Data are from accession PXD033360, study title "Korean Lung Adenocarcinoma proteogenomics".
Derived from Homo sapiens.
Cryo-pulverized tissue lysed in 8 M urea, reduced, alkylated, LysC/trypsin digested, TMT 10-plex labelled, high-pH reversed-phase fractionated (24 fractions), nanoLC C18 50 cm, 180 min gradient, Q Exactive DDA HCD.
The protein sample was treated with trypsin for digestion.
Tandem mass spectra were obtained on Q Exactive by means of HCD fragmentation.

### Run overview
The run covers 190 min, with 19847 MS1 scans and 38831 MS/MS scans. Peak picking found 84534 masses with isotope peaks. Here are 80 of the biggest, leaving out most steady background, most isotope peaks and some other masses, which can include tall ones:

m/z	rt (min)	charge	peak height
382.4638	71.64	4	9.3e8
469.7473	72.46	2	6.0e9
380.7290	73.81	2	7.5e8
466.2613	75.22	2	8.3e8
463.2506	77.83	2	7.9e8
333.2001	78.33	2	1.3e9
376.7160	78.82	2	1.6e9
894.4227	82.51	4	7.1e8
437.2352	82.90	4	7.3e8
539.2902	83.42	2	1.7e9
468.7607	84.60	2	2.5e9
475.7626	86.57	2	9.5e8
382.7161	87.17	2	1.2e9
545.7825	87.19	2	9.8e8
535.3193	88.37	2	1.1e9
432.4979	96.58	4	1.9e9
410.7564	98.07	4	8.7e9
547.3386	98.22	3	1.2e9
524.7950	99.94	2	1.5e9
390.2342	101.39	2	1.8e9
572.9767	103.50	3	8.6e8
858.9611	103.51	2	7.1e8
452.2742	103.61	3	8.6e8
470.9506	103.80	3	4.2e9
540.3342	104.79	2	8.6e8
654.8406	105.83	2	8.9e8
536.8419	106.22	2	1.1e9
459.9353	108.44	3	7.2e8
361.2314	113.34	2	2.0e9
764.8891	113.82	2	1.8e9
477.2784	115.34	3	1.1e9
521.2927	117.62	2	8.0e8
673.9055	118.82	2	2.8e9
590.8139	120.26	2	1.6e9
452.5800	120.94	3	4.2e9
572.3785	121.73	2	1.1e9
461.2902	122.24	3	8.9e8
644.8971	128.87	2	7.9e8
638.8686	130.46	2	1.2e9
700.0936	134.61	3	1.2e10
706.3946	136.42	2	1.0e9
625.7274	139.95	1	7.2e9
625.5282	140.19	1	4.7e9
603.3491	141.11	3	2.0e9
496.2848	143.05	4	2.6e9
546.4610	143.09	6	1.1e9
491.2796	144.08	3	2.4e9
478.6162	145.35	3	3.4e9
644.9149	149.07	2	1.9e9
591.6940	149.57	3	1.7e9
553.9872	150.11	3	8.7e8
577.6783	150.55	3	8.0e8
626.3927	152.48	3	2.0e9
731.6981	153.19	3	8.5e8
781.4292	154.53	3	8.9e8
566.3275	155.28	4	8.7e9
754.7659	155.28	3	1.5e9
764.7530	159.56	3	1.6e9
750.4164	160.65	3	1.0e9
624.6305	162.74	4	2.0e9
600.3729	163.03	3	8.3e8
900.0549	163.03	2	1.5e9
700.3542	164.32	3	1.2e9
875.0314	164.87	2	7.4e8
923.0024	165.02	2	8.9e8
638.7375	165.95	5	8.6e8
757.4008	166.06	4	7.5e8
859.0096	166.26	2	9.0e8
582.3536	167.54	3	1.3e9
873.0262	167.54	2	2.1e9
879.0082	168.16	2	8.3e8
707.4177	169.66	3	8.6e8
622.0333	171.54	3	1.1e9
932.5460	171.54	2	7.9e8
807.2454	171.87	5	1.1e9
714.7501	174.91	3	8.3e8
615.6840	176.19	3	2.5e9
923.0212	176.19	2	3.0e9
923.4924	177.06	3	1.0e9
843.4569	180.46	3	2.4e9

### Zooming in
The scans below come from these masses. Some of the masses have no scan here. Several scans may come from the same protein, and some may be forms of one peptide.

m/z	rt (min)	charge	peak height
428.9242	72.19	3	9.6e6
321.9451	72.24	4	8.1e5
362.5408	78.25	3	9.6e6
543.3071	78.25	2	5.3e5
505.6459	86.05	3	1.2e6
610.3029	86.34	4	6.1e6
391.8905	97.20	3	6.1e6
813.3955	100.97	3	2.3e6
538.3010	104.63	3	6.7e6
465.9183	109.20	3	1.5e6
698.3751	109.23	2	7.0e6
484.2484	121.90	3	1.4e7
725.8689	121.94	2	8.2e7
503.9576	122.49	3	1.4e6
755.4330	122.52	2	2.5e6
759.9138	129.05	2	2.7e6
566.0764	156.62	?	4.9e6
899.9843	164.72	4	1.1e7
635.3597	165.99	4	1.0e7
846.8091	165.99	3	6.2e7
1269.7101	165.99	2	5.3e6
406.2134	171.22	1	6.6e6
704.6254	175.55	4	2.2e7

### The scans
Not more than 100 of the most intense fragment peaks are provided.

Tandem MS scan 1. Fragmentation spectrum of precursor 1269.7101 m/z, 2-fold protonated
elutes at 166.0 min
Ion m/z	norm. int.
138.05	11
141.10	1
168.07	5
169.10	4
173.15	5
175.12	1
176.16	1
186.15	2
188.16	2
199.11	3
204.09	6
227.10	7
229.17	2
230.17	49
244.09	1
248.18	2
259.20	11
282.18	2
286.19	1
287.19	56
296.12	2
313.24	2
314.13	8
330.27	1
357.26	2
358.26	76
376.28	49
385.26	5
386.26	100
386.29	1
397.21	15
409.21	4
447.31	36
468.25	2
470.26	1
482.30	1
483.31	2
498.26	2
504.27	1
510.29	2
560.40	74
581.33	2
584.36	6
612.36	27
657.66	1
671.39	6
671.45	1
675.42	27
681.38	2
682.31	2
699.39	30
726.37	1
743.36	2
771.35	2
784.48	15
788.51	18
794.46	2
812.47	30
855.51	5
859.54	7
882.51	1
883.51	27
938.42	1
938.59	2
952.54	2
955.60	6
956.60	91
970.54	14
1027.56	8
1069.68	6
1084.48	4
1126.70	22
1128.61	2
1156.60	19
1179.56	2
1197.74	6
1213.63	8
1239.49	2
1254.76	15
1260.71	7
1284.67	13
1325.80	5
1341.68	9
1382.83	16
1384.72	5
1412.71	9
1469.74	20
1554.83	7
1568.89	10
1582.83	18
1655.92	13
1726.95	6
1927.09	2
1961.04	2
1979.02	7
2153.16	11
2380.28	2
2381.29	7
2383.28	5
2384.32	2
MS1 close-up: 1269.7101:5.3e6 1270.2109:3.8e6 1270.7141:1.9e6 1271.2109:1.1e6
Sequences that fit: {"[+229.1629]-GVPESLASGEGAGAGLPALDLAK[+229.1629]": "99%"}
Annotation: 141.10 [int PA-CO] | 169.10 [int PA] | 199.11 [int PE-CO] | 227.10 [int PE] | 230.17 [whole tag] | 244.09 [int GEG] | 259.20 [a1] | 282.18 [int LPA] | 287.19 [b1] | 296.12 [int PES-H2O] | 314.13 [int PES] | 358.26 [a2] | 376.28 [y1] | 386.26 [b2] | 397.21 [int PALD] | 447.31 [y2] | 483.31 [b3] | 498.26 [int PESLA] | 510.29 [int PALDL] | 560.40 [y3] | 581.33 [int PALDLA] | 584.36 [a4] | 612.36 [b4] | 671.39 [a5] | 675.42 [y4] | 681.38 [b5-H2O] | 699.39 [b5] | 784.48 [a6] | 788.51 [y5] | 794.46 [b6-H2O] | 812.47 [b6] | 855.51 [a7] | 859.54 [y6] | 883.51 [b7] | 938.59 [y7-H2O] | 952.54 [b8-H2O] | 956.60 [y7] | 970.54 [b8] | 1027.56 [b9] | 1069.68 [y8] | 1126.70 [y9] | 1128.61 [a10] | 1156.60 [b10] | 1197.74 [y10] | 1213.63 [b11] | 1254.76 [y11] | 1260.71 [p-H2O++] | 1284.67 [b12] | 1325.80 [y12] | 1341.68 [b13] | 1382.83 [y13] | 1384.72 [a14] | 1412.71 [b14] | 1469.74 [b15] | 1554.83 [a16] | 1568.89 [y15] | 1582.83 [b16] | 1655.92 [y16] | 1726.95 [y17] | 1979.02 [b20] | 2153.16 [y21]

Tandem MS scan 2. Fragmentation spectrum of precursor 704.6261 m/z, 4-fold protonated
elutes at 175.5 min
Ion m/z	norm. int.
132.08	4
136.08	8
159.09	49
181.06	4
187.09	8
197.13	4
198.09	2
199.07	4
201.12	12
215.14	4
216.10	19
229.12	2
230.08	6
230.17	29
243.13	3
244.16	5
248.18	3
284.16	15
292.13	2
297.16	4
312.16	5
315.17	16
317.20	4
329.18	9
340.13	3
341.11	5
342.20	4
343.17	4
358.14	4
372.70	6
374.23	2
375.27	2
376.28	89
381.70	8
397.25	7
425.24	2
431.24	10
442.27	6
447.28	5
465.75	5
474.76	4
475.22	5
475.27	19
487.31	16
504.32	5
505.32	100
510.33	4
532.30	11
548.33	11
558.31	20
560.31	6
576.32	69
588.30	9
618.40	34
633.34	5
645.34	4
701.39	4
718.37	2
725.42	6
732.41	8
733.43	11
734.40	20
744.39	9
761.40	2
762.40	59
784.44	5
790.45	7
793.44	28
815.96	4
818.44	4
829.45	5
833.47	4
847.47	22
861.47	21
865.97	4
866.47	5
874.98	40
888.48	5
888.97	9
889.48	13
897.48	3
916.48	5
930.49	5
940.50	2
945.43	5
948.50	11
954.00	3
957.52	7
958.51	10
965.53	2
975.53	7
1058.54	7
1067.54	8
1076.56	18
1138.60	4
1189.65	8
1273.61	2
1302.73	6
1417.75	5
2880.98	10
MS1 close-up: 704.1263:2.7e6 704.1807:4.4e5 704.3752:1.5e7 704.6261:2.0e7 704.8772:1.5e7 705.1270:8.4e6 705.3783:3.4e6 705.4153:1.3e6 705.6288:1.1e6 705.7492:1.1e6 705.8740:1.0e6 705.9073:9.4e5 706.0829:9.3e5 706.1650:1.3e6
Sequences that fit: {"[+229.1629]-SGTTWVSQILDM[+15.9949]IYQGGDLEK[+229.1629]": "90%"}
Annotation: 136.08 [Y immonium] | 159.09 [W immonium] | 198.09 [int SQ-H2O] | 201.12 [int LD-CO] | 215.14 [int LE-CO] | 216.10 [int SQ] | 229.12 [int LD] | 230.08 [int GGD] | 230.17 [whole tag] | 243.13 [int LE] | 244.16 [y2-H2O++] | 292.13 [int YQ] | 317.20 [b1] | 329.18 [int SQI] | 342.20 [int ILD] | 358.14 [int QGGD] | 374.23 [b2] | 376.28 [y1] | 442.27 [int SQIL] | 447.28 [a3] | 475.27 [b3] | 487.31 [y2-H2O] | 505.32 [y2] | 548.33 [a4] | 558.31 [b4-H2O] | 576.32 [b4] | 618.40 [y3] | 733.43 [y4] | 734.40 [a5] | 744.39 [b5-H2O] | 762.40 [b5] | 790.45 [y5] | 833.47 [a6] | 847.47 [y6] | 861.47 [b6] | 930.49 [b7-H2O] | 948.50 [b7] | 957.52 [y7-H2O] | 958.51 [y7-NH3] | 975.53 [y7] | 1076.56 [b8] | 1138.60 [y8] | 1189.65 [b9] | 1302.73 [b10] | 1417.75 [b11]

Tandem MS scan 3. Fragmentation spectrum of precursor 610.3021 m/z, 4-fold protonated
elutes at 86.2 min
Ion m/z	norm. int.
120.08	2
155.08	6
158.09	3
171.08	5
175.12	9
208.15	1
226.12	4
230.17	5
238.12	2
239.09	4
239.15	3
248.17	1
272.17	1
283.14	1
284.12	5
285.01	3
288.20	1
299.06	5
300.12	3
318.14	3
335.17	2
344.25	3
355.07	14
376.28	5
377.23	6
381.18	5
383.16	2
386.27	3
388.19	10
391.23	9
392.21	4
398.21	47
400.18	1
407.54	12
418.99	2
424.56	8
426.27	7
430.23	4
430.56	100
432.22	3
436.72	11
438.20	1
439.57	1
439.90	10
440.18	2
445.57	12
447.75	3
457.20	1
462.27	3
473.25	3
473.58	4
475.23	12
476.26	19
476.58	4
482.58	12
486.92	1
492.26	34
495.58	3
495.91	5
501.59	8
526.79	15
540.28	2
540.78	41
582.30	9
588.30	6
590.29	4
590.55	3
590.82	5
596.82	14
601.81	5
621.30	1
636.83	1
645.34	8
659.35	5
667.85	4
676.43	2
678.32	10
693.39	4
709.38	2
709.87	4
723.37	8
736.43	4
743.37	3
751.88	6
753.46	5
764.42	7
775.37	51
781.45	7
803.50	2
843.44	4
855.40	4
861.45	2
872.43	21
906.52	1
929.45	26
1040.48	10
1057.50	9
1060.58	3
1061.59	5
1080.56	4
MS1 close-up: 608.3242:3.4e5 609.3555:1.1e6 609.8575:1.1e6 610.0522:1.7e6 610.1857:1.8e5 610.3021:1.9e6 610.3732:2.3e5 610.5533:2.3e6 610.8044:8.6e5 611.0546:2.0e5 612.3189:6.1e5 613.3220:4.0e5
Sequences that fit: {"[+229.1629]-RGPP[+15.9949]GAP[+15.9949]GEM[+15.9949]GPQGPPGEP[+15.9949]GFR": "35%"}
Annotation: 120.08 [F immonium] | 158.09 [y1-NH3] | 175.12 [y1] | 230.17 [whole tag] | 238.12 [y4-NH3++] | 283.14 [int GPQ] | 284.12 [int PGE] | 300.12 [int P[+15.9949]GE] | 318.14 [int P[+15.9949]GF] | 381.18 [int PPGE] | 386.27 [b1] | 388.19 [y7++] | 391.23 [b6++] | 426.27 [b2-NH3] | 436.72 [y8++] | 447.75 [b7++] | 475.23 [y4-NH3] | 476.26 [b8++] | 492.26 [y4] | 540.78 [b9++] | 621.30 [y5] | 678.32 [y6] | 693.39 [b5-NH3] | 753.46 [a6] | 764.42 [b6-NH3] | 775.37 [y7] | 781.45 [b6] | 855.40 [y8-NH3] | 872.43 [y8] | 929.45 [y9] | 1040.48 [y10-NH3] | 1057.50 [y10] | 1080.56 [b9]

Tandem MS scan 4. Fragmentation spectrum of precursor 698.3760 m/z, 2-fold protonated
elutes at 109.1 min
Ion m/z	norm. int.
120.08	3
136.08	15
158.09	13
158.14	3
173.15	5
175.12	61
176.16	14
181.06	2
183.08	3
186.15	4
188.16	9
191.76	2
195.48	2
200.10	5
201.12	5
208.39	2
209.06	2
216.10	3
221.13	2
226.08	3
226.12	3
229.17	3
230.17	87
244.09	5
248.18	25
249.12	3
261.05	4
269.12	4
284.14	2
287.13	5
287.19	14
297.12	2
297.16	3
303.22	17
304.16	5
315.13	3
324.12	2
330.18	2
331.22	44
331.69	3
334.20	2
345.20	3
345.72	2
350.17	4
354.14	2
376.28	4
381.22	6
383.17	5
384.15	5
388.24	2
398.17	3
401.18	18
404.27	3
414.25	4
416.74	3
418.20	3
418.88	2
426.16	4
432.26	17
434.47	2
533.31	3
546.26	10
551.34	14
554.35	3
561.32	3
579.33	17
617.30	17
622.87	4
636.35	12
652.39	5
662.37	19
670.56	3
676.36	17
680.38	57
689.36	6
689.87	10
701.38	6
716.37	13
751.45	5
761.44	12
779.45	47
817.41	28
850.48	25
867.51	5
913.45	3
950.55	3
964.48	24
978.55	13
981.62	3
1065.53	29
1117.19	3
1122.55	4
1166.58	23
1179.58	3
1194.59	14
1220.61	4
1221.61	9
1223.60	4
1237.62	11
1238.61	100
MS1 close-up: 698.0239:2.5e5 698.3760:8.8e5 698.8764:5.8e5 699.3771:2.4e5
Sequences that fit: {"[+229.1629]-TTFTVAQNER": "99%"}
Annotation: 120.08 [F immonium] | 158.09 [y1-NH3] | 175.12 [y1] | 200.10 [int AQ] | 201.12 [int TV] | 216.10 [int NE-CO] | 221.13 [int TF-CO] | 226.08 [int NE-H2O] | 230.17 [whole tag] | 244.09 [int NE] | 249.12 [int TF] | 287.13 [y2-NH3] | 303.22 [a1] | 304.16 [y2] | 331.22 [b1] | 350.17 [y6-NH3++] | 401.18 [y3-NH3] | 404.27 [a2] | 414.25 [b2-H2O] | 418.20 [y3] | 432.26 [b2] | 546.26 [y4] | 551.34 [a3] | 561.32 [b3-H2O] | 579.33 [b3] | 617.30 [y5] | 652.39 [a4] | 662.37 [b4-H2O] | 680.38 [b4] | 689.36 [p-H2O++] | 689.87 [p-NH3++] | 716.37 [y6] | 751.45 [a5] | 761.44 [b5-H2O] | 779.45 [b5] | 817.41 [y7] | 850.48 [b6] | 950.55 [a7] | 964.48 [y8] | 978.55 [b7] | 1065.53 [y9]

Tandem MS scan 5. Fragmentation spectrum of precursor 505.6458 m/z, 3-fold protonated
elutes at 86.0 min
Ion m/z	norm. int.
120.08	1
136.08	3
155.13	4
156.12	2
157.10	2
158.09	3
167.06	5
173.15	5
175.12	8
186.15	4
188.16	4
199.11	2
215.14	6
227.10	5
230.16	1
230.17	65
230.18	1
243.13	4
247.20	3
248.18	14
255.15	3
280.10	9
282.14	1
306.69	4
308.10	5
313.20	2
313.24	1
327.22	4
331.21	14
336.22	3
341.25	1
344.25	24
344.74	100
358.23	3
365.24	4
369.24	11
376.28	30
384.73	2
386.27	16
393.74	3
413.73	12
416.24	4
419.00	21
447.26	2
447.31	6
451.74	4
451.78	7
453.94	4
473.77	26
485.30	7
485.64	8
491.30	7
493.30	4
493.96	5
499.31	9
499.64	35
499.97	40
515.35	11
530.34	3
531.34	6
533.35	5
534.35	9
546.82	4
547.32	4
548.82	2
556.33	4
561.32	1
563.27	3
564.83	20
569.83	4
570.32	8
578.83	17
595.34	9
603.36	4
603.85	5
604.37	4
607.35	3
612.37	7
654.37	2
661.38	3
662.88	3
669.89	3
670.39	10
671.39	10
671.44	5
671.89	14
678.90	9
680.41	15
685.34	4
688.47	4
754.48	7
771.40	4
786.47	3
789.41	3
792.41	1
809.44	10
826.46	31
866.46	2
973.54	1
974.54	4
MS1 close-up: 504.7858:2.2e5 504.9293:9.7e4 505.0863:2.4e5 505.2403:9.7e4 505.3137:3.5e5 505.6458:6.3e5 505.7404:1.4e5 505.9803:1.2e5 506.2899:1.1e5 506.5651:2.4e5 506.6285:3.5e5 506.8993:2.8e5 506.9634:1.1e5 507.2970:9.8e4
Sequences that fit: {"[+229.1629]-RPEVDGVRK[+229.1629] via the M+1 peak": "85%"}
Annotation: 230.17 [whole tag] | 306.69 [b3++] | 313.20 [int GVR] | 336.22 [y4-NH3++] | 344.74 [y4++] | 376.28 [y1] | 386.27 [b1] | 393.74 [y5-NH3++] | 413.73 [b5++] | 451.78 [y6++] | 499.31 [p-H2O+++] | 499.64 [p-NH3+++] | 499.97 [p-NH3+++ 13C] | 515.35 [y2-NH3] | 561.32 [b8-NH3++] | 564.83 [y8++] | 569.83 [b8++] | 595.34 [b3-NH3] | 612.37 [b3] | 671.44 [y4-NH3] | 688.47 [y4] | 786.47 [y5-NH3] | 809.44 [b5-NH3] | 826.46 [b5] | 866.46 [b6-NH3]

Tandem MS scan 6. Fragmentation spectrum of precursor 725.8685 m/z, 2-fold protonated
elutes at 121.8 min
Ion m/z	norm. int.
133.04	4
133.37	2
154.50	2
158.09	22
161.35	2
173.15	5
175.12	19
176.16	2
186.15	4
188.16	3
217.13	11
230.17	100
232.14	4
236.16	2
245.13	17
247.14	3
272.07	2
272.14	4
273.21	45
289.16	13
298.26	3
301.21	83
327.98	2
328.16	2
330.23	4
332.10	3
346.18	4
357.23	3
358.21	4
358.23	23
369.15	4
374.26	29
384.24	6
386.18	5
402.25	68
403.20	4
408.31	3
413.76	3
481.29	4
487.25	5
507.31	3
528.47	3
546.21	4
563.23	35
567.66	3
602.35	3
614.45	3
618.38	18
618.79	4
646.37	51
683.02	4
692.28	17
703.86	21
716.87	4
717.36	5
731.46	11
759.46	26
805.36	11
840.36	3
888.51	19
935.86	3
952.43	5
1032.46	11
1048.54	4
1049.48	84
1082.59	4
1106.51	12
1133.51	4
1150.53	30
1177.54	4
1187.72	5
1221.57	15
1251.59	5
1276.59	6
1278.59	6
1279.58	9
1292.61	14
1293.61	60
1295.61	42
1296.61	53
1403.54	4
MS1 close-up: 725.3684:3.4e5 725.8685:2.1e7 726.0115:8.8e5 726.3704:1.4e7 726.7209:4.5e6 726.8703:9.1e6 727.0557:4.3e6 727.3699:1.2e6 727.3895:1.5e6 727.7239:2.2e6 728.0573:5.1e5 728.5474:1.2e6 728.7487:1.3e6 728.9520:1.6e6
Sequences that fit: {"[+229.1629]-ATPFIEC[+57.0215]NGGR": "99%"}
Annotation: 133.04 [C(cam) immonium] | 158.09 [y1-NH3] | 175.12 [y1] | 217.13 [int PF-CO] | 230.17 [whole tag] | 232.14 [y2] | 245.13 [int PF] | 272.14 [y3-NH3] | 273.21 [a1] | 289.16 [y3] | 301.21 [b1] | 332.10 [int C[+57.0215]NG] | 346.18 [int TPF] | 358.21 [int PFI] | 374.26 [a2] | 384.24 [b2-H2O] | 386.18 [y4-NH3] | 402.25 [b2] | 403.20 [y4] | 481.29 [b3-H2O] | 487.25 [int PFIE] | 546.21 [y5-NH3] | 563.23 [y5] | 618.38 [a4] | 646.37 [b4] | 692.28 [y6] | 716.87 [p-H2O++] | 717.36 [p-NH3++] | 731.46 [a5] | 759.46 [b5] | 805.36 [y7] | 888.51 [b6] | 952.43 [y8] | 1032.46 [y9-NH3] | 1048.54 [b7] | 1049.48 [y9] | 1133.51 [y10-NH3] | 1150.53 [y10]

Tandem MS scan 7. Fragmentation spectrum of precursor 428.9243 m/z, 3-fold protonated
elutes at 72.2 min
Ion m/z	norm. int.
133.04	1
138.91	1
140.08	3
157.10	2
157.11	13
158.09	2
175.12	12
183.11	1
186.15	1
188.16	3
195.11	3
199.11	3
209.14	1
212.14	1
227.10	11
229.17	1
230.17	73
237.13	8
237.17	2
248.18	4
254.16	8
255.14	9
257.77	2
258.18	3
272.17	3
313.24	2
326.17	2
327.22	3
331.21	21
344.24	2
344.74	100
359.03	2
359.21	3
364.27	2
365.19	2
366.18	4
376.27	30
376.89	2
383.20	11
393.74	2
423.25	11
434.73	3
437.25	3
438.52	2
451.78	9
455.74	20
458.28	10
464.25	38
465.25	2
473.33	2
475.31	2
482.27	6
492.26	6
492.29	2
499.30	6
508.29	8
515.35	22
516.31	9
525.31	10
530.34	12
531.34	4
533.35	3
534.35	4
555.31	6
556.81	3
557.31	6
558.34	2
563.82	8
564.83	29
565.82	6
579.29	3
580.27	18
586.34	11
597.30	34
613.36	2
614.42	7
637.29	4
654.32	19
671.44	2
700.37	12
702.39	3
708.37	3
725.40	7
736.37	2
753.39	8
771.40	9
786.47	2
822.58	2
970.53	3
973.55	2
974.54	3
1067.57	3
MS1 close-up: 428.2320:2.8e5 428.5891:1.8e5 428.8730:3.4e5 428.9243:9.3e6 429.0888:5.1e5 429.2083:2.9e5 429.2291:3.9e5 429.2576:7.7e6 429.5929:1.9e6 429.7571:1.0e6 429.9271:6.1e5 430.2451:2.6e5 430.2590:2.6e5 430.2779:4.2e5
Sequences that fit: {"RPEVDGVRK[+229.1629]": "99%"}
Annotation: 157.10 [int GV] | 199.11 [int PE-CO] | 227.10 [int PE] | 230.17 [whole tag] | 237.13 [b2-NH3] | 254.16 [b2] | 258.18 [y2-NH3++] | 326.17 [int PEV] | 344.74 [y4++] | 365.19 [b3-H2O] | 366.18 [b3-NH3] | 376.27 [y1] | 376.89 [y8+++] | 383.20 [b3] | 393.74 [y5-NH3++] | 423.25 [p-NH3+++] | 451.78 [y6++] | 465.25 [b4-NH3] | 482.27 [b4] | 515.35 [y2-NH3] | 516.31 [y7++] | 564.83 [y8++] | 579.29 [b5-H2O] | 580.27 [b5-NH3] | 597.30 [b5] | 614.42 [y3-NH3] | 637.29 [b6-NH3] | 654.32 [b6] | 671.44 [y4-NH3] | 725.40 [a7] | 736.37 [b7-NH3] | 753.39 [b7] | 786.47 [y5-NH3]

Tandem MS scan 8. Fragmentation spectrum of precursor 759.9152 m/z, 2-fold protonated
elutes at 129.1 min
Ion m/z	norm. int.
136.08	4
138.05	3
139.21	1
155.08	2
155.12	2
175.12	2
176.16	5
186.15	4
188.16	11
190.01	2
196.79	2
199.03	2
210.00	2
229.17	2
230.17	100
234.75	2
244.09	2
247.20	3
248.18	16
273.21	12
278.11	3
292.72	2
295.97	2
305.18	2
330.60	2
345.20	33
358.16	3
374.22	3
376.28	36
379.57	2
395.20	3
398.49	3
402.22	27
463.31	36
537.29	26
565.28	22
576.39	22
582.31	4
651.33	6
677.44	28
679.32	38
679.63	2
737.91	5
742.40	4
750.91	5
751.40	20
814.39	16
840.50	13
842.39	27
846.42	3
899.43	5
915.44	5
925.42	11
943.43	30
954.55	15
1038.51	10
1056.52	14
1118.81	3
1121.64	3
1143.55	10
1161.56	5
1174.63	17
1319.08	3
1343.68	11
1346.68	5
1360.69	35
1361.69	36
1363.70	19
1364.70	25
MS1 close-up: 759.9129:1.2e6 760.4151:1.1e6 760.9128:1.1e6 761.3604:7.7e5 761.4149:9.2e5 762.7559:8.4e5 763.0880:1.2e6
Sequences that fit: {"[+229.1629]-DGYNYTLSK[+229.1629]": "99%"}
Annotation: 136.08 [Y immonium] | 230.17 [whole tag] | 278.11 [int YN] | 345.20 [b1] | 374.22 [a2] | 376.28 [y1] | 402.22 [b2] | 463.31 [y2] | 537.29 [a3] | 565.28 [b3] | 576.39 [y3] | 651.33 [a4] | 677.44 [y4] | 679.32 [b4] | 750.91 [p-H2O++] | 751.40 [p-NH3++] | 814.39 [a5] | 840.50 [y5] | 842.39 [b5] | 915.44 [a6] | 925.42 [b6-H2O] | 943.43 [b6] | 954.55 [y6] | 1038.51 [b7-H2O] | 1056.52 [b7] | 1143.55 [b8] | 1174.63 [y8]

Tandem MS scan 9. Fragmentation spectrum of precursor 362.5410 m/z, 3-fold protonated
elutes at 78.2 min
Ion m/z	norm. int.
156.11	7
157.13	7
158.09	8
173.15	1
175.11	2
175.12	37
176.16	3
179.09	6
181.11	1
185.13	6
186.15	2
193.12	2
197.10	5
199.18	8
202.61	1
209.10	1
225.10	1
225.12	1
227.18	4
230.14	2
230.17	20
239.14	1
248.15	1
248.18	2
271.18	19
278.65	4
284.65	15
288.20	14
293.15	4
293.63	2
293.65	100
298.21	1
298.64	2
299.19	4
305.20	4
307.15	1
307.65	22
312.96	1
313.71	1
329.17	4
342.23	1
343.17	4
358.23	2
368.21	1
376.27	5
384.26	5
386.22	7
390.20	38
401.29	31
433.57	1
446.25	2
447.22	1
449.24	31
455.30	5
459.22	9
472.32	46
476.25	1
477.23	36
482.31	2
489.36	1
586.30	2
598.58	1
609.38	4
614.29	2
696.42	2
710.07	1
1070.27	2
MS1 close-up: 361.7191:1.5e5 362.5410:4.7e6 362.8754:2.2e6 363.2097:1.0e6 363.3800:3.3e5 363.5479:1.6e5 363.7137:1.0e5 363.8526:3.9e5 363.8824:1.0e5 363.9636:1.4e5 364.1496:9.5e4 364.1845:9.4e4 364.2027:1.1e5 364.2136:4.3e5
Sequences that fit: {"[+229.1629]-C[+57.0215]SHALIR": "99%"}
Annotation: 157.13 [int AL-CO] | 158.09 [y1-NH3] | 175.12 [y1] | 181.11 [int HA-CO] | 185.13 [int AL] | 197.10 [int SH-CO] | 199.18 [int LI-CO] | 209.10 [int HA] | 225.10 [int SH] | 227.18 [int LI] | 230.17 [whole tag] | 271.18 [y2-NH3] | 288.20 [y2] | 298.21 [int ALI] | 298.64 [b3-H2O++] | 305.20 [y5++] | 307.65 [b3++] | 343.17 [b4++] | 384.26 [y3-NH3] | 390.20 [b1] | 401.29 [y3] | 449.24 [a2] | 455.30 [y4-NH3] | 459.22 [b2-H2O] | 472.32 [y4] | 477.23 [b2] | 586.30 [a3] | 609.38 [y5] | 614.29 [b3] | 696.42 [y6]

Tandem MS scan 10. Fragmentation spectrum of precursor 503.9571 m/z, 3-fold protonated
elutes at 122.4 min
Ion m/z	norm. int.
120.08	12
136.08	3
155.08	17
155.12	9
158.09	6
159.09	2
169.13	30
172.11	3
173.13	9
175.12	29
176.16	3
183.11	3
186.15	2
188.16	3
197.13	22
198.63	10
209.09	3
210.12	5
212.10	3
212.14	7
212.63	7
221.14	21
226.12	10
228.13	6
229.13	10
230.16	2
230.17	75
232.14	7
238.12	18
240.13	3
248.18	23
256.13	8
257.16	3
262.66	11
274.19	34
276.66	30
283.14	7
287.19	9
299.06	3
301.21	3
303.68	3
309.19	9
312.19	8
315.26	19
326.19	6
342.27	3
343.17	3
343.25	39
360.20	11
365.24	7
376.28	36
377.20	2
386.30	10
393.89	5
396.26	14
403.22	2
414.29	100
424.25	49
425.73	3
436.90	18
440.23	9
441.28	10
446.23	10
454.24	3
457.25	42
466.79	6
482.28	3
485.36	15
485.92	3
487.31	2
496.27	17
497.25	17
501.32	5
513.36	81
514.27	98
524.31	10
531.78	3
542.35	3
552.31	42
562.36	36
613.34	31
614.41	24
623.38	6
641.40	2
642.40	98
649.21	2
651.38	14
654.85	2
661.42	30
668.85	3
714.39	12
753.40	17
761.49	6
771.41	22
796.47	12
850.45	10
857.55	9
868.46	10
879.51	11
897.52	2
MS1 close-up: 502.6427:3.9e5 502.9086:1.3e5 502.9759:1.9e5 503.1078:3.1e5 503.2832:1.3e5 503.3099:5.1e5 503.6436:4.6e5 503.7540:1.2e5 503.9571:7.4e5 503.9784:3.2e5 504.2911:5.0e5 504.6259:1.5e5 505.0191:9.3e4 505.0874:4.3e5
Sequences that fit: {"[+229.1629]-IAVQ[+0.9840]PGTVGPQGR": "99%"}
Annotation: 155.08 [int PG] | 158.09 [y1-NH3] | 175.12 [y1] | 226.12 [int PQ] | 229.13 [y4++] | 230.17 [whole tag] | 232.14 [y2] | 238.12 [int PGT-H2O] | 256.13 [int PGT] | 283.14 [int GPQ] | 315.26 [a1] | 343.17 [y3-NH3] | 343.25 [b1] | 360.20 [y3] | 377.20 [y8-H2O++] | 386.30 [a2] | 414.29 [b2] | 425.73 [y9-H2O++] | 440.23 [y4-NH3] | 457.25 [y4] | 485.36 [a3] | 497.25 [y5-NH3] | 513.36 [b3] | 514.27 [y5] | 613.34 [y6] | 614.41 [a4] | 642.40 [b4] | 714.39 [y7] | 753.40 [y8-H2O] | 771.41 [y8] | 796.47 [b6] | 850.45 [y9-H2O] | 868.46 [y9] | 879.51 [b7-H2O] | 897.52 [b7]

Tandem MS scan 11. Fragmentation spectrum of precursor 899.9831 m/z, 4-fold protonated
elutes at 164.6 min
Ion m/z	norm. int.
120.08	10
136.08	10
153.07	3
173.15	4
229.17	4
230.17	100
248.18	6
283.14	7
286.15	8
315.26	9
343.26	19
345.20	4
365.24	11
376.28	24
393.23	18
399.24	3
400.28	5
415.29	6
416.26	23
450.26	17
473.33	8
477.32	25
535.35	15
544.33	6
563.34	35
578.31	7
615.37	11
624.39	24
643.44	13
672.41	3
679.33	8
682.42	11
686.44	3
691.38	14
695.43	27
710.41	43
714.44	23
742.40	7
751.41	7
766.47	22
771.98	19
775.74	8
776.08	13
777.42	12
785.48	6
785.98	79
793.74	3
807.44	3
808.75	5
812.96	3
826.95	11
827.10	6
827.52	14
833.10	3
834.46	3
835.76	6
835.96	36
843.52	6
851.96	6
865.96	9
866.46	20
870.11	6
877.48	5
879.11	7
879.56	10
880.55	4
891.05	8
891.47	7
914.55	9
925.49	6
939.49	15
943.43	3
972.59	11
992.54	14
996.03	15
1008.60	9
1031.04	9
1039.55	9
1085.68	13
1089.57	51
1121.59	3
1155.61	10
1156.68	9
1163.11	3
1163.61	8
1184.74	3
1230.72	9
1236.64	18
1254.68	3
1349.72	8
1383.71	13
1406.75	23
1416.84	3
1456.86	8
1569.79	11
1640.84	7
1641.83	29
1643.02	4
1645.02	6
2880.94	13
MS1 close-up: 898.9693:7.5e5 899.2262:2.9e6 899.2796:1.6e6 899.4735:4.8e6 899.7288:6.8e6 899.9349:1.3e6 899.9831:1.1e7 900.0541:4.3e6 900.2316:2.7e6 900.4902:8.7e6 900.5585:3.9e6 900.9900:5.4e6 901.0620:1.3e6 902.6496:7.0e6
Sequences that fit: {"[+229.1629]-DGYNYTLSK[+229.1629]TEFLSFM[+15.9949]NTELAAFTK[+229.1629] via the M+2 peak": "85%", "[+229.1629]-DGYNYTLSK[+229.1629]TEFLSFM[+15.9949]N[+0.9840]TELAAFTK[+229.1629] via the M+1 peak": "5%"}
Annotation under the best match: 120.08 [F immonium] | 136.08 [Y immonium] | 230.17 [whole tag] | 345.20 [b1] | 376.28 [y1] | 477.32 [y2] | 624.39 [y3] | 679.33 [b4] | 695.43 [y4] | 742.40 [b9-NH3++] | 766.47 [y5] | 865.96 [b11++] | 866.46 [b11++ 13C] | 879.56 [y6] | 939.49 [b12++] | 943.43 [b6] | 996.03 [b13++] | 1008.60 [y7] | 1039.55 [b14++]

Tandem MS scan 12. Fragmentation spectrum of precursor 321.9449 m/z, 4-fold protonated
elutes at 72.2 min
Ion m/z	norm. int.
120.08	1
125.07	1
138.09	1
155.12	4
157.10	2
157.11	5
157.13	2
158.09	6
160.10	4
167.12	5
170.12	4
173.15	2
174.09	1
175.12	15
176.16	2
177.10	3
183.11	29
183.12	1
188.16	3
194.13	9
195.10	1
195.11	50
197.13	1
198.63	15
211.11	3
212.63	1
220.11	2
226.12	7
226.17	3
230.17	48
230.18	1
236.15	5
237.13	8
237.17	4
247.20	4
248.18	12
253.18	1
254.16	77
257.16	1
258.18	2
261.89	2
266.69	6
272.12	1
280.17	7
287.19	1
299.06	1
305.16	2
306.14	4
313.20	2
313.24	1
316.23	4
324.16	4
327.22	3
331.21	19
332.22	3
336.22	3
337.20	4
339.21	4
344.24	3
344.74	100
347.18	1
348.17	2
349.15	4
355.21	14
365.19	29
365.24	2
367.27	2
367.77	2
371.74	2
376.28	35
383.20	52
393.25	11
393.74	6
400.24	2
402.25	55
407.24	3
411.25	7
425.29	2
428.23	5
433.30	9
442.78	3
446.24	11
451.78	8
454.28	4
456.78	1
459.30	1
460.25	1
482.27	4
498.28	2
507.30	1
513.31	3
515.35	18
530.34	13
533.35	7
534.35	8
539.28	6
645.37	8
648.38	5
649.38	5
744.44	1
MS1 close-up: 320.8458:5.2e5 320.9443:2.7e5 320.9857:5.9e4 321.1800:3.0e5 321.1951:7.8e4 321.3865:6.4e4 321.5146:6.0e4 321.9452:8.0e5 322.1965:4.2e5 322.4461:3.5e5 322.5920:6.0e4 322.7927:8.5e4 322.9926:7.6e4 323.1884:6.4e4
Same neutral mass as scan 7, at another charge and at about the same time. Shared peaks include that scan's b2, b3, b4, y1, y4++ and y6++.
Sequences that fit: {"RPEVDGVRK[+229.1629]": "99%"}
Annotation: 157.10 [int GV] | 226.17 [a2] | 230.17 [whole tag] | 236.15 [b2-H2O] | 237.13 [b2-NH3] | 254.16 [b2] | 258.18 [y2-NH3++] | 266.69 [y2++] | 272.12 [int VDG] | 313.20 [int GVR] | 316.23 [y3++] | 336.22 [y4-NH3++] | 344.74 [y4++] | 355.21 [a3] | 365.19 [b3-H2O] | 376.28 [y1] | 383.20 [b3] | 393.25 [y5-H2O++] | 393.74 [y5-NH3++] | 402.25 [y5++] | 428.23 [int DGVR] | 442.78 [y6-H2O++] | 451.78 [y6++] | 454.28 [a4] | 482.27 [b4] | 507.30 [y7-H2O++] | 515.35 [y2-NH3]

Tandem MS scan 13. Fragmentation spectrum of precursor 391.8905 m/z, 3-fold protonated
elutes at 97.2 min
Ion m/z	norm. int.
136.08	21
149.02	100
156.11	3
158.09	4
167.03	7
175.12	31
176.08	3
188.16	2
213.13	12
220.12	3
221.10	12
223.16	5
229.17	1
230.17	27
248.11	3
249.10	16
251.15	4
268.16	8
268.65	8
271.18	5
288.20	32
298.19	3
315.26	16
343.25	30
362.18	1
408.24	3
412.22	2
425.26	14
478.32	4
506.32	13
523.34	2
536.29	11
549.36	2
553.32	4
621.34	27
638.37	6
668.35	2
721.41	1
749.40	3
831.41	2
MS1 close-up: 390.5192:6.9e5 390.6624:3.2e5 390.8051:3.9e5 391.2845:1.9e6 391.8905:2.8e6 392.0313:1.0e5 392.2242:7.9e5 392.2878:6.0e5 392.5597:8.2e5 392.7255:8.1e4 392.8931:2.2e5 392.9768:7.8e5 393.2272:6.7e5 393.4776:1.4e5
Sequences that fit: {"[+229.1629]-LYDQHIR": "99%"}
Annotation: 136.08 [Y immonium] | 158.09 [y1-NH3] | 175.12 [y1] | 213.13 [y3++] | 223.16 [int HI-CO] | 230.17 [whole tag] | 251.15 [int HI] | 268.65 [y4-NH3++] | 271.18 [y2-NH3] | 288.20 [y2] | 315.26 [a1] | 343.25 [b1] | 408.24 [y3-NH3] | 425.26 [y3] | 478.32 [a2] | 506.32 [b2] | 536.29 [y4-NH3] | 553.32 [y4] | 621.34 [b3] | 668.35 [y5] | 721.41 [a4] | 749.40 [b4] | 831.41 [y6]

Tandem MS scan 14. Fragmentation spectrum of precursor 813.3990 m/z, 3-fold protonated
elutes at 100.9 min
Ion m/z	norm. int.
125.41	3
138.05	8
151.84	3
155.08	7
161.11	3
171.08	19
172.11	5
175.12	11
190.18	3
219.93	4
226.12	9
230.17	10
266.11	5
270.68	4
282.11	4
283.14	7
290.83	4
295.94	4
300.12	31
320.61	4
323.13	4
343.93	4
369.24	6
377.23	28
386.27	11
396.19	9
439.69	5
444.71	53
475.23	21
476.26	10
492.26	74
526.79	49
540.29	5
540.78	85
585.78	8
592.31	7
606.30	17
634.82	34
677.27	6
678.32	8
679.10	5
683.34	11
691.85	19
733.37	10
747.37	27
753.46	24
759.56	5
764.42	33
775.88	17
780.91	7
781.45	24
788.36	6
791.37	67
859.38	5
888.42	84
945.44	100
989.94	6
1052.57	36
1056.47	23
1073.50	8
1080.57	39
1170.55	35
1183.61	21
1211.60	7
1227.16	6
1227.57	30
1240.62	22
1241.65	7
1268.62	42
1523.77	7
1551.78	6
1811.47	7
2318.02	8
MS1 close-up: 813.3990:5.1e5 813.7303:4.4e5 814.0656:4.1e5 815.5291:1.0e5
Sequences that fit: {"[+229.1629]-RGPP[+15.9949]GAP[+15.9949]GEMGPQGPP[+15.9949]GEP[+15.9949]GFR": "70%"}
Annotation: 155.08 [int GP] | 171.08 [int P[+15.9949]G] | 175.12 [y1] | 226.12 [int PQ] | 230.17 [whole tag] | 270.68 [b3++] | 282.11 [int P[+15.9949]GE-H2O] | 283.14 [int GPQ] | 300.12 [int P[+15.9949]GE] | 386.27 [b1] | 396.19 [y7++] | 444.71 [y8++] | 475.23 [y4-NH3] | 476.26 [b8++] | 492.26 [y4] | 540.78 [b9++] | 585.78 [y11++] | 606.30 [b10++] | 634.82 [b11++] | 678.32 [y6] | 683.34 [b12++] | 747.37 [b13++] | 753.46 [a6] | 764.42 [b6-NH3] | 775.88 [b14++] | 781.45 [b6] | 791.37 [y7] | 888.42 [y8] | 945.44 [y9] | 989.94 [y20-NH3++] | 1052.57 [a9] | 1056.47 [y10-NH3] | 1073.50 [y10] | 1080.57 [b9] | 1170.55 [y11] | 1183.61 [a10] | 1211.60 [b10] | 1227.57 [y12] | 1240.62 [a11] | 1268.62 [b11]

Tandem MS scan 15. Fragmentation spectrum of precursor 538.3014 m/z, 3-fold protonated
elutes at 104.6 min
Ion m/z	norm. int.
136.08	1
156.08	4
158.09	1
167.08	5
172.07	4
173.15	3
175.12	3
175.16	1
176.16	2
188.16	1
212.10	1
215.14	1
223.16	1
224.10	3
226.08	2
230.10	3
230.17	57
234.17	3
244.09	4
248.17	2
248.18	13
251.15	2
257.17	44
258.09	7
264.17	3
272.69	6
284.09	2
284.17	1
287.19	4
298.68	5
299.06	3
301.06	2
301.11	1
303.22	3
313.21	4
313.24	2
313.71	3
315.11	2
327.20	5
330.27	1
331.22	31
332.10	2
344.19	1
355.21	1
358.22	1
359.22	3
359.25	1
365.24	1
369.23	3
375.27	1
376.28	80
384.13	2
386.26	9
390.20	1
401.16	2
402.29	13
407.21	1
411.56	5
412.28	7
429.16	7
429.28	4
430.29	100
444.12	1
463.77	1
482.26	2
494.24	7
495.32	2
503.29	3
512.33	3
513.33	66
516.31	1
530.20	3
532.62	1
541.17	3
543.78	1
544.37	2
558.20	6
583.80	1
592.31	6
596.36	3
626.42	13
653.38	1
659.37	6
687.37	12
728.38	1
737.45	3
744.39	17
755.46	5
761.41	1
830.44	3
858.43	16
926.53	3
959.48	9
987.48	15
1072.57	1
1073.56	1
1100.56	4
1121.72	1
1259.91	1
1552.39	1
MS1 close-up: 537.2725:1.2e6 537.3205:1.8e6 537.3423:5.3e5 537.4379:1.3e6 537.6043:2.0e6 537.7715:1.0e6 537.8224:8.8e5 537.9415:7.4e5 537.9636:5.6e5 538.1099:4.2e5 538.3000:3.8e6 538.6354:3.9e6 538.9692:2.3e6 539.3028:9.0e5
Sequences that fit: {"[+229.1629]-TVPC[+57.0215]GNELHK[+229.1629]": "99%"}
Annotation: 172.07 [int GN] | 223.16 [int LH-CO] | 226.08 [int NE-H2O] | 230.10 [int PC[+57.0215]-CO] | 230.17 [whole tag] | 244.09 [int NE] | 251.15 [int LH] | 257.17 [y2++] | 258.09 [int PC[+57.0215]] | 301.11 [int GNE] | 303.22 [a1] | 313.71 [y3++] | 315.11 [int PC[+57.0215]G] | 331.22 [b1] | 332.10 [int C[+57.0215]GN] | 359.25 [y1-NH3] | 369.23 [y4-H2O++] | 376.28 [y1] | 402.29 [a2] | 412.28 [b2-H2O] | 429.16 [int PC[+57.0215]GN] | 430.29 [b2] | 463.77 [y6++] | 495.32 [y2-H2O] | 513.33 [y2] | 532.62 [p-NH3+++] | 543.78 [y7++] | 558.20 [int PC[+57.0215]GNE] | 583.80 [y8-NH3++] | 592.31 [y8++] | 626.42 [y3] | 659.37 [a4] | 687.37 [b4] | 737.45 [y4-H2O] | 744.39 [b5] | 755.46 [y4] | 830.44 [a6] | 858.43 [b6] | 926.53 [y6] | 959.48 [a7] | 987.48 [b7] | 1072.57 [a8] | 1073.56 [a8 13C] | 1100.56 [b8]

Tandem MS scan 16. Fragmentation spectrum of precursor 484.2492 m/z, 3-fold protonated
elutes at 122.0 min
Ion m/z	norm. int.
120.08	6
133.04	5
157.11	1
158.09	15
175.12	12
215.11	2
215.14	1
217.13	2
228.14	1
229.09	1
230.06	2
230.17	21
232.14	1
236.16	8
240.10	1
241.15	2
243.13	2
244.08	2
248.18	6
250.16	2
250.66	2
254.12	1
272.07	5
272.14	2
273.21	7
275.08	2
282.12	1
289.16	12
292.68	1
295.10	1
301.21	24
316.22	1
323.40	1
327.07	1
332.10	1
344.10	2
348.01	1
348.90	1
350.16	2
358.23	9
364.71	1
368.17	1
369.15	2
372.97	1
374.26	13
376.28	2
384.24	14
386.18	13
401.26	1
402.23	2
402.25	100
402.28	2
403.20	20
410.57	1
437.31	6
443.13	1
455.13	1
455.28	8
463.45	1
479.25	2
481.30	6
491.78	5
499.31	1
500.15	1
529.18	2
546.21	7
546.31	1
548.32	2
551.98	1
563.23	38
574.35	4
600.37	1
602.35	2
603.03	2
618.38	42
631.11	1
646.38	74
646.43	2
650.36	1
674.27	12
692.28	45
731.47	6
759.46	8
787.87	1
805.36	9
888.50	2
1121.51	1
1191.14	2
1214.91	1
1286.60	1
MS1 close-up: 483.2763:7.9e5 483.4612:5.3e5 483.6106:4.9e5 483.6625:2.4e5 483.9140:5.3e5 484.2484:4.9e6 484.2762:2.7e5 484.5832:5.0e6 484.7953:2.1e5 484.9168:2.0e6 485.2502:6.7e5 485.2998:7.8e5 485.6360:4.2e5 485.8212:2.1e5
Same neutral mass as scan 6, in a different charge state and at about the same time. Shared peaks include scan 6's b6, y1, y2, y3, y4, y5, y6 and y7.
Sequences that fit: {"[+229.1629]-ATPFIEC[+57.0215]NGGR": "99%"}
Annotation: 120.08 [F immonium] | 133.04 [C(cam) immonium] | 157.11 [y1-H2O] | 158.09 [y1-NH3] | 175.12 [y1] | 215.11 [y2-NH3] | 215.14 [int IE-CO] | 229.09 [int NGG] | 230.17 [whole tag] | 232.14 [y2] | 243.13 [int IE] | 272.14 [y3-NH3] | 273.21 [a1] | 275.08 [int C[+57.0215]N] | 282.12 [y5++] | 289.16 [y3] | 301.21 [b1] | 332.10 [int C[+57.0215]NG] | 374.26 [a2] | 384.24 [b2-H2O] | 386.18 [y4-NH3] | 402.25 [b2] | 403.20 [y4] | 481.30 [b3-H2O] | 499.31 [b3] | 546.21 [y5-NH3] | 563.23 [y5] | 618.38 [a4] | 646.38 [b4] | 674.27 [y6-H2O] | 692.28 [y6] | 731.47 [a5] | 759.46 [b5] | 805.36 [y7] | 888.50 [b6]

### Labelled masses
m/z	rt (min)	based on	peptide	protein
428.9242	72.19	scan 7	RPEVDGVRK[+229.1629]	DDAH2
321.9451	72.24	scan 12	RPEVDGVRK[+229.1629]	DDAH2
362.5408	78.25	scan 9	[+229.1629]-C[+57.0215]SHALIR	DDAH2
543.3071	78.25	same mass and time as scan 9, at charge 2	[+229.1629]-C[+57.0215]SHALIR	DDAH2
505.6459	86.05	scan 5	[+229.1629]-RPEVDGVRK[+229.1629] via the M+1 peak	DDAH2
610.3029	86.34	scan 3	[+229.1629]-RGPP[+15.9949]GAP[+15.9949]GEM[+15.9949]GPQGPPGEP[+15.9949]GFR (only a guess)	COL4A2, if the peptide is right
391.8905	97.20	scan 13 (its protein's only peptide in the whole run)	[+229.1629]-LYDQHIR	TRIM2 (rests on one peptide)
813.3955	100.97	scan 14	[+229.1629]-RGPP[+15.9949]GAP[+15.9949]GEMGPQGPP[+15.9949]GEP[+15.9949]GFR (uncertain)	COL4A2, if the peptide is right
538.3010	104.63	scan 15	[+229.1629]-TVPC[+57.0215]GNELHK[+229.1629]	RAB31
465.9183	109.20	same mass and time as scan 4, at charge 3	[+229.1629]-TTFTVAQNER	SULT1A1 (or a close relative)
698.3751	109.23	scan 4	[+229.1629]-TTFTVAQNER	SULT1A1 (or a close relative)
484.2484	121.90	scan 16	[+229.1629]-ATPFIEC[+57.0215]NGGR	COL4A2
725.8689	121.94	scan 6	[+229.1629]-ATPFIEC[+57.0215]NGGR	COL4A2
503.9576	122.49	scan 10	[+229.1629]-IAVQ[+0.9840]PGTVGPQGR	COL4A2
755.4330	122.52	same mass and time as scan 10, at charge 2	[+229.1629]-IAVQ[+0.9840]PGTVGPQGR	COL4A2
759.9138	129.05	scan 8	[+229.1629]-DGYNYTLSK[+229.1629]	S100A11
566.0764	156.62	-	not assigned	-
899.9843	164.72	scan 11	[+229.1629]-DGYNYTLSK[+229.1629]TEFLSFM[+15.9949]NTELAAFTK[+229.1629] via the M+2 peak	S100A11
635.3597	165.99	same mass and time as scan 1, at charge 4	[+229.1629]-GVPESLASGEGAGAGLPALDLAK[+229.1629]	DDAH2
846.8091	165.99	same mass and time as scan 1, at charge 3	[+229.1629]-GVPESLASGEGAGAGLPALDLAK[+229.1629]	DDAH2
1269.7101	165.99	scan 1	[+229.1629]-GVPESLASGEGAGAGLPALDLAK[+229.1629]	DDAH2
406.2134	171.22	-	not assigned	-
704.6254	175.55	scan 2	[+229.1629]-SGTTWVSQILDM[+15.9949]IYQGGDLEK[+229.1629]	SULT1A1 (or a close relative)

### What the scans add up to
- Scans 1, 5, 7, 9 and 12: 3 peptides of Putative hydrolase DDAH2 (DDAH2, O95865). These scans cover residues 11-40 and 97-105 of its 285 residues.
- Scans 2 and 4: 2 peptides of Sulfotransferase 1A1 (SULT1A1, P50225). These scans cover residues 49-69 and 266-275 of its 295 residues. Each could also come from a close relative.
- Scans 6, 10 and 16: 2 peptides of Collagen alpha-2(IV) chain (COL4A2, P08572). These scans cover residues 1397-1409 and 1652-1662 of its 1712 residues. Scans 3 and 14 may belong here too.
- Scans 8 and 11: 2 peptides of Protein S100-A11 (S100A11, P31949). These scans cover residues 28-52 of its 105 residues.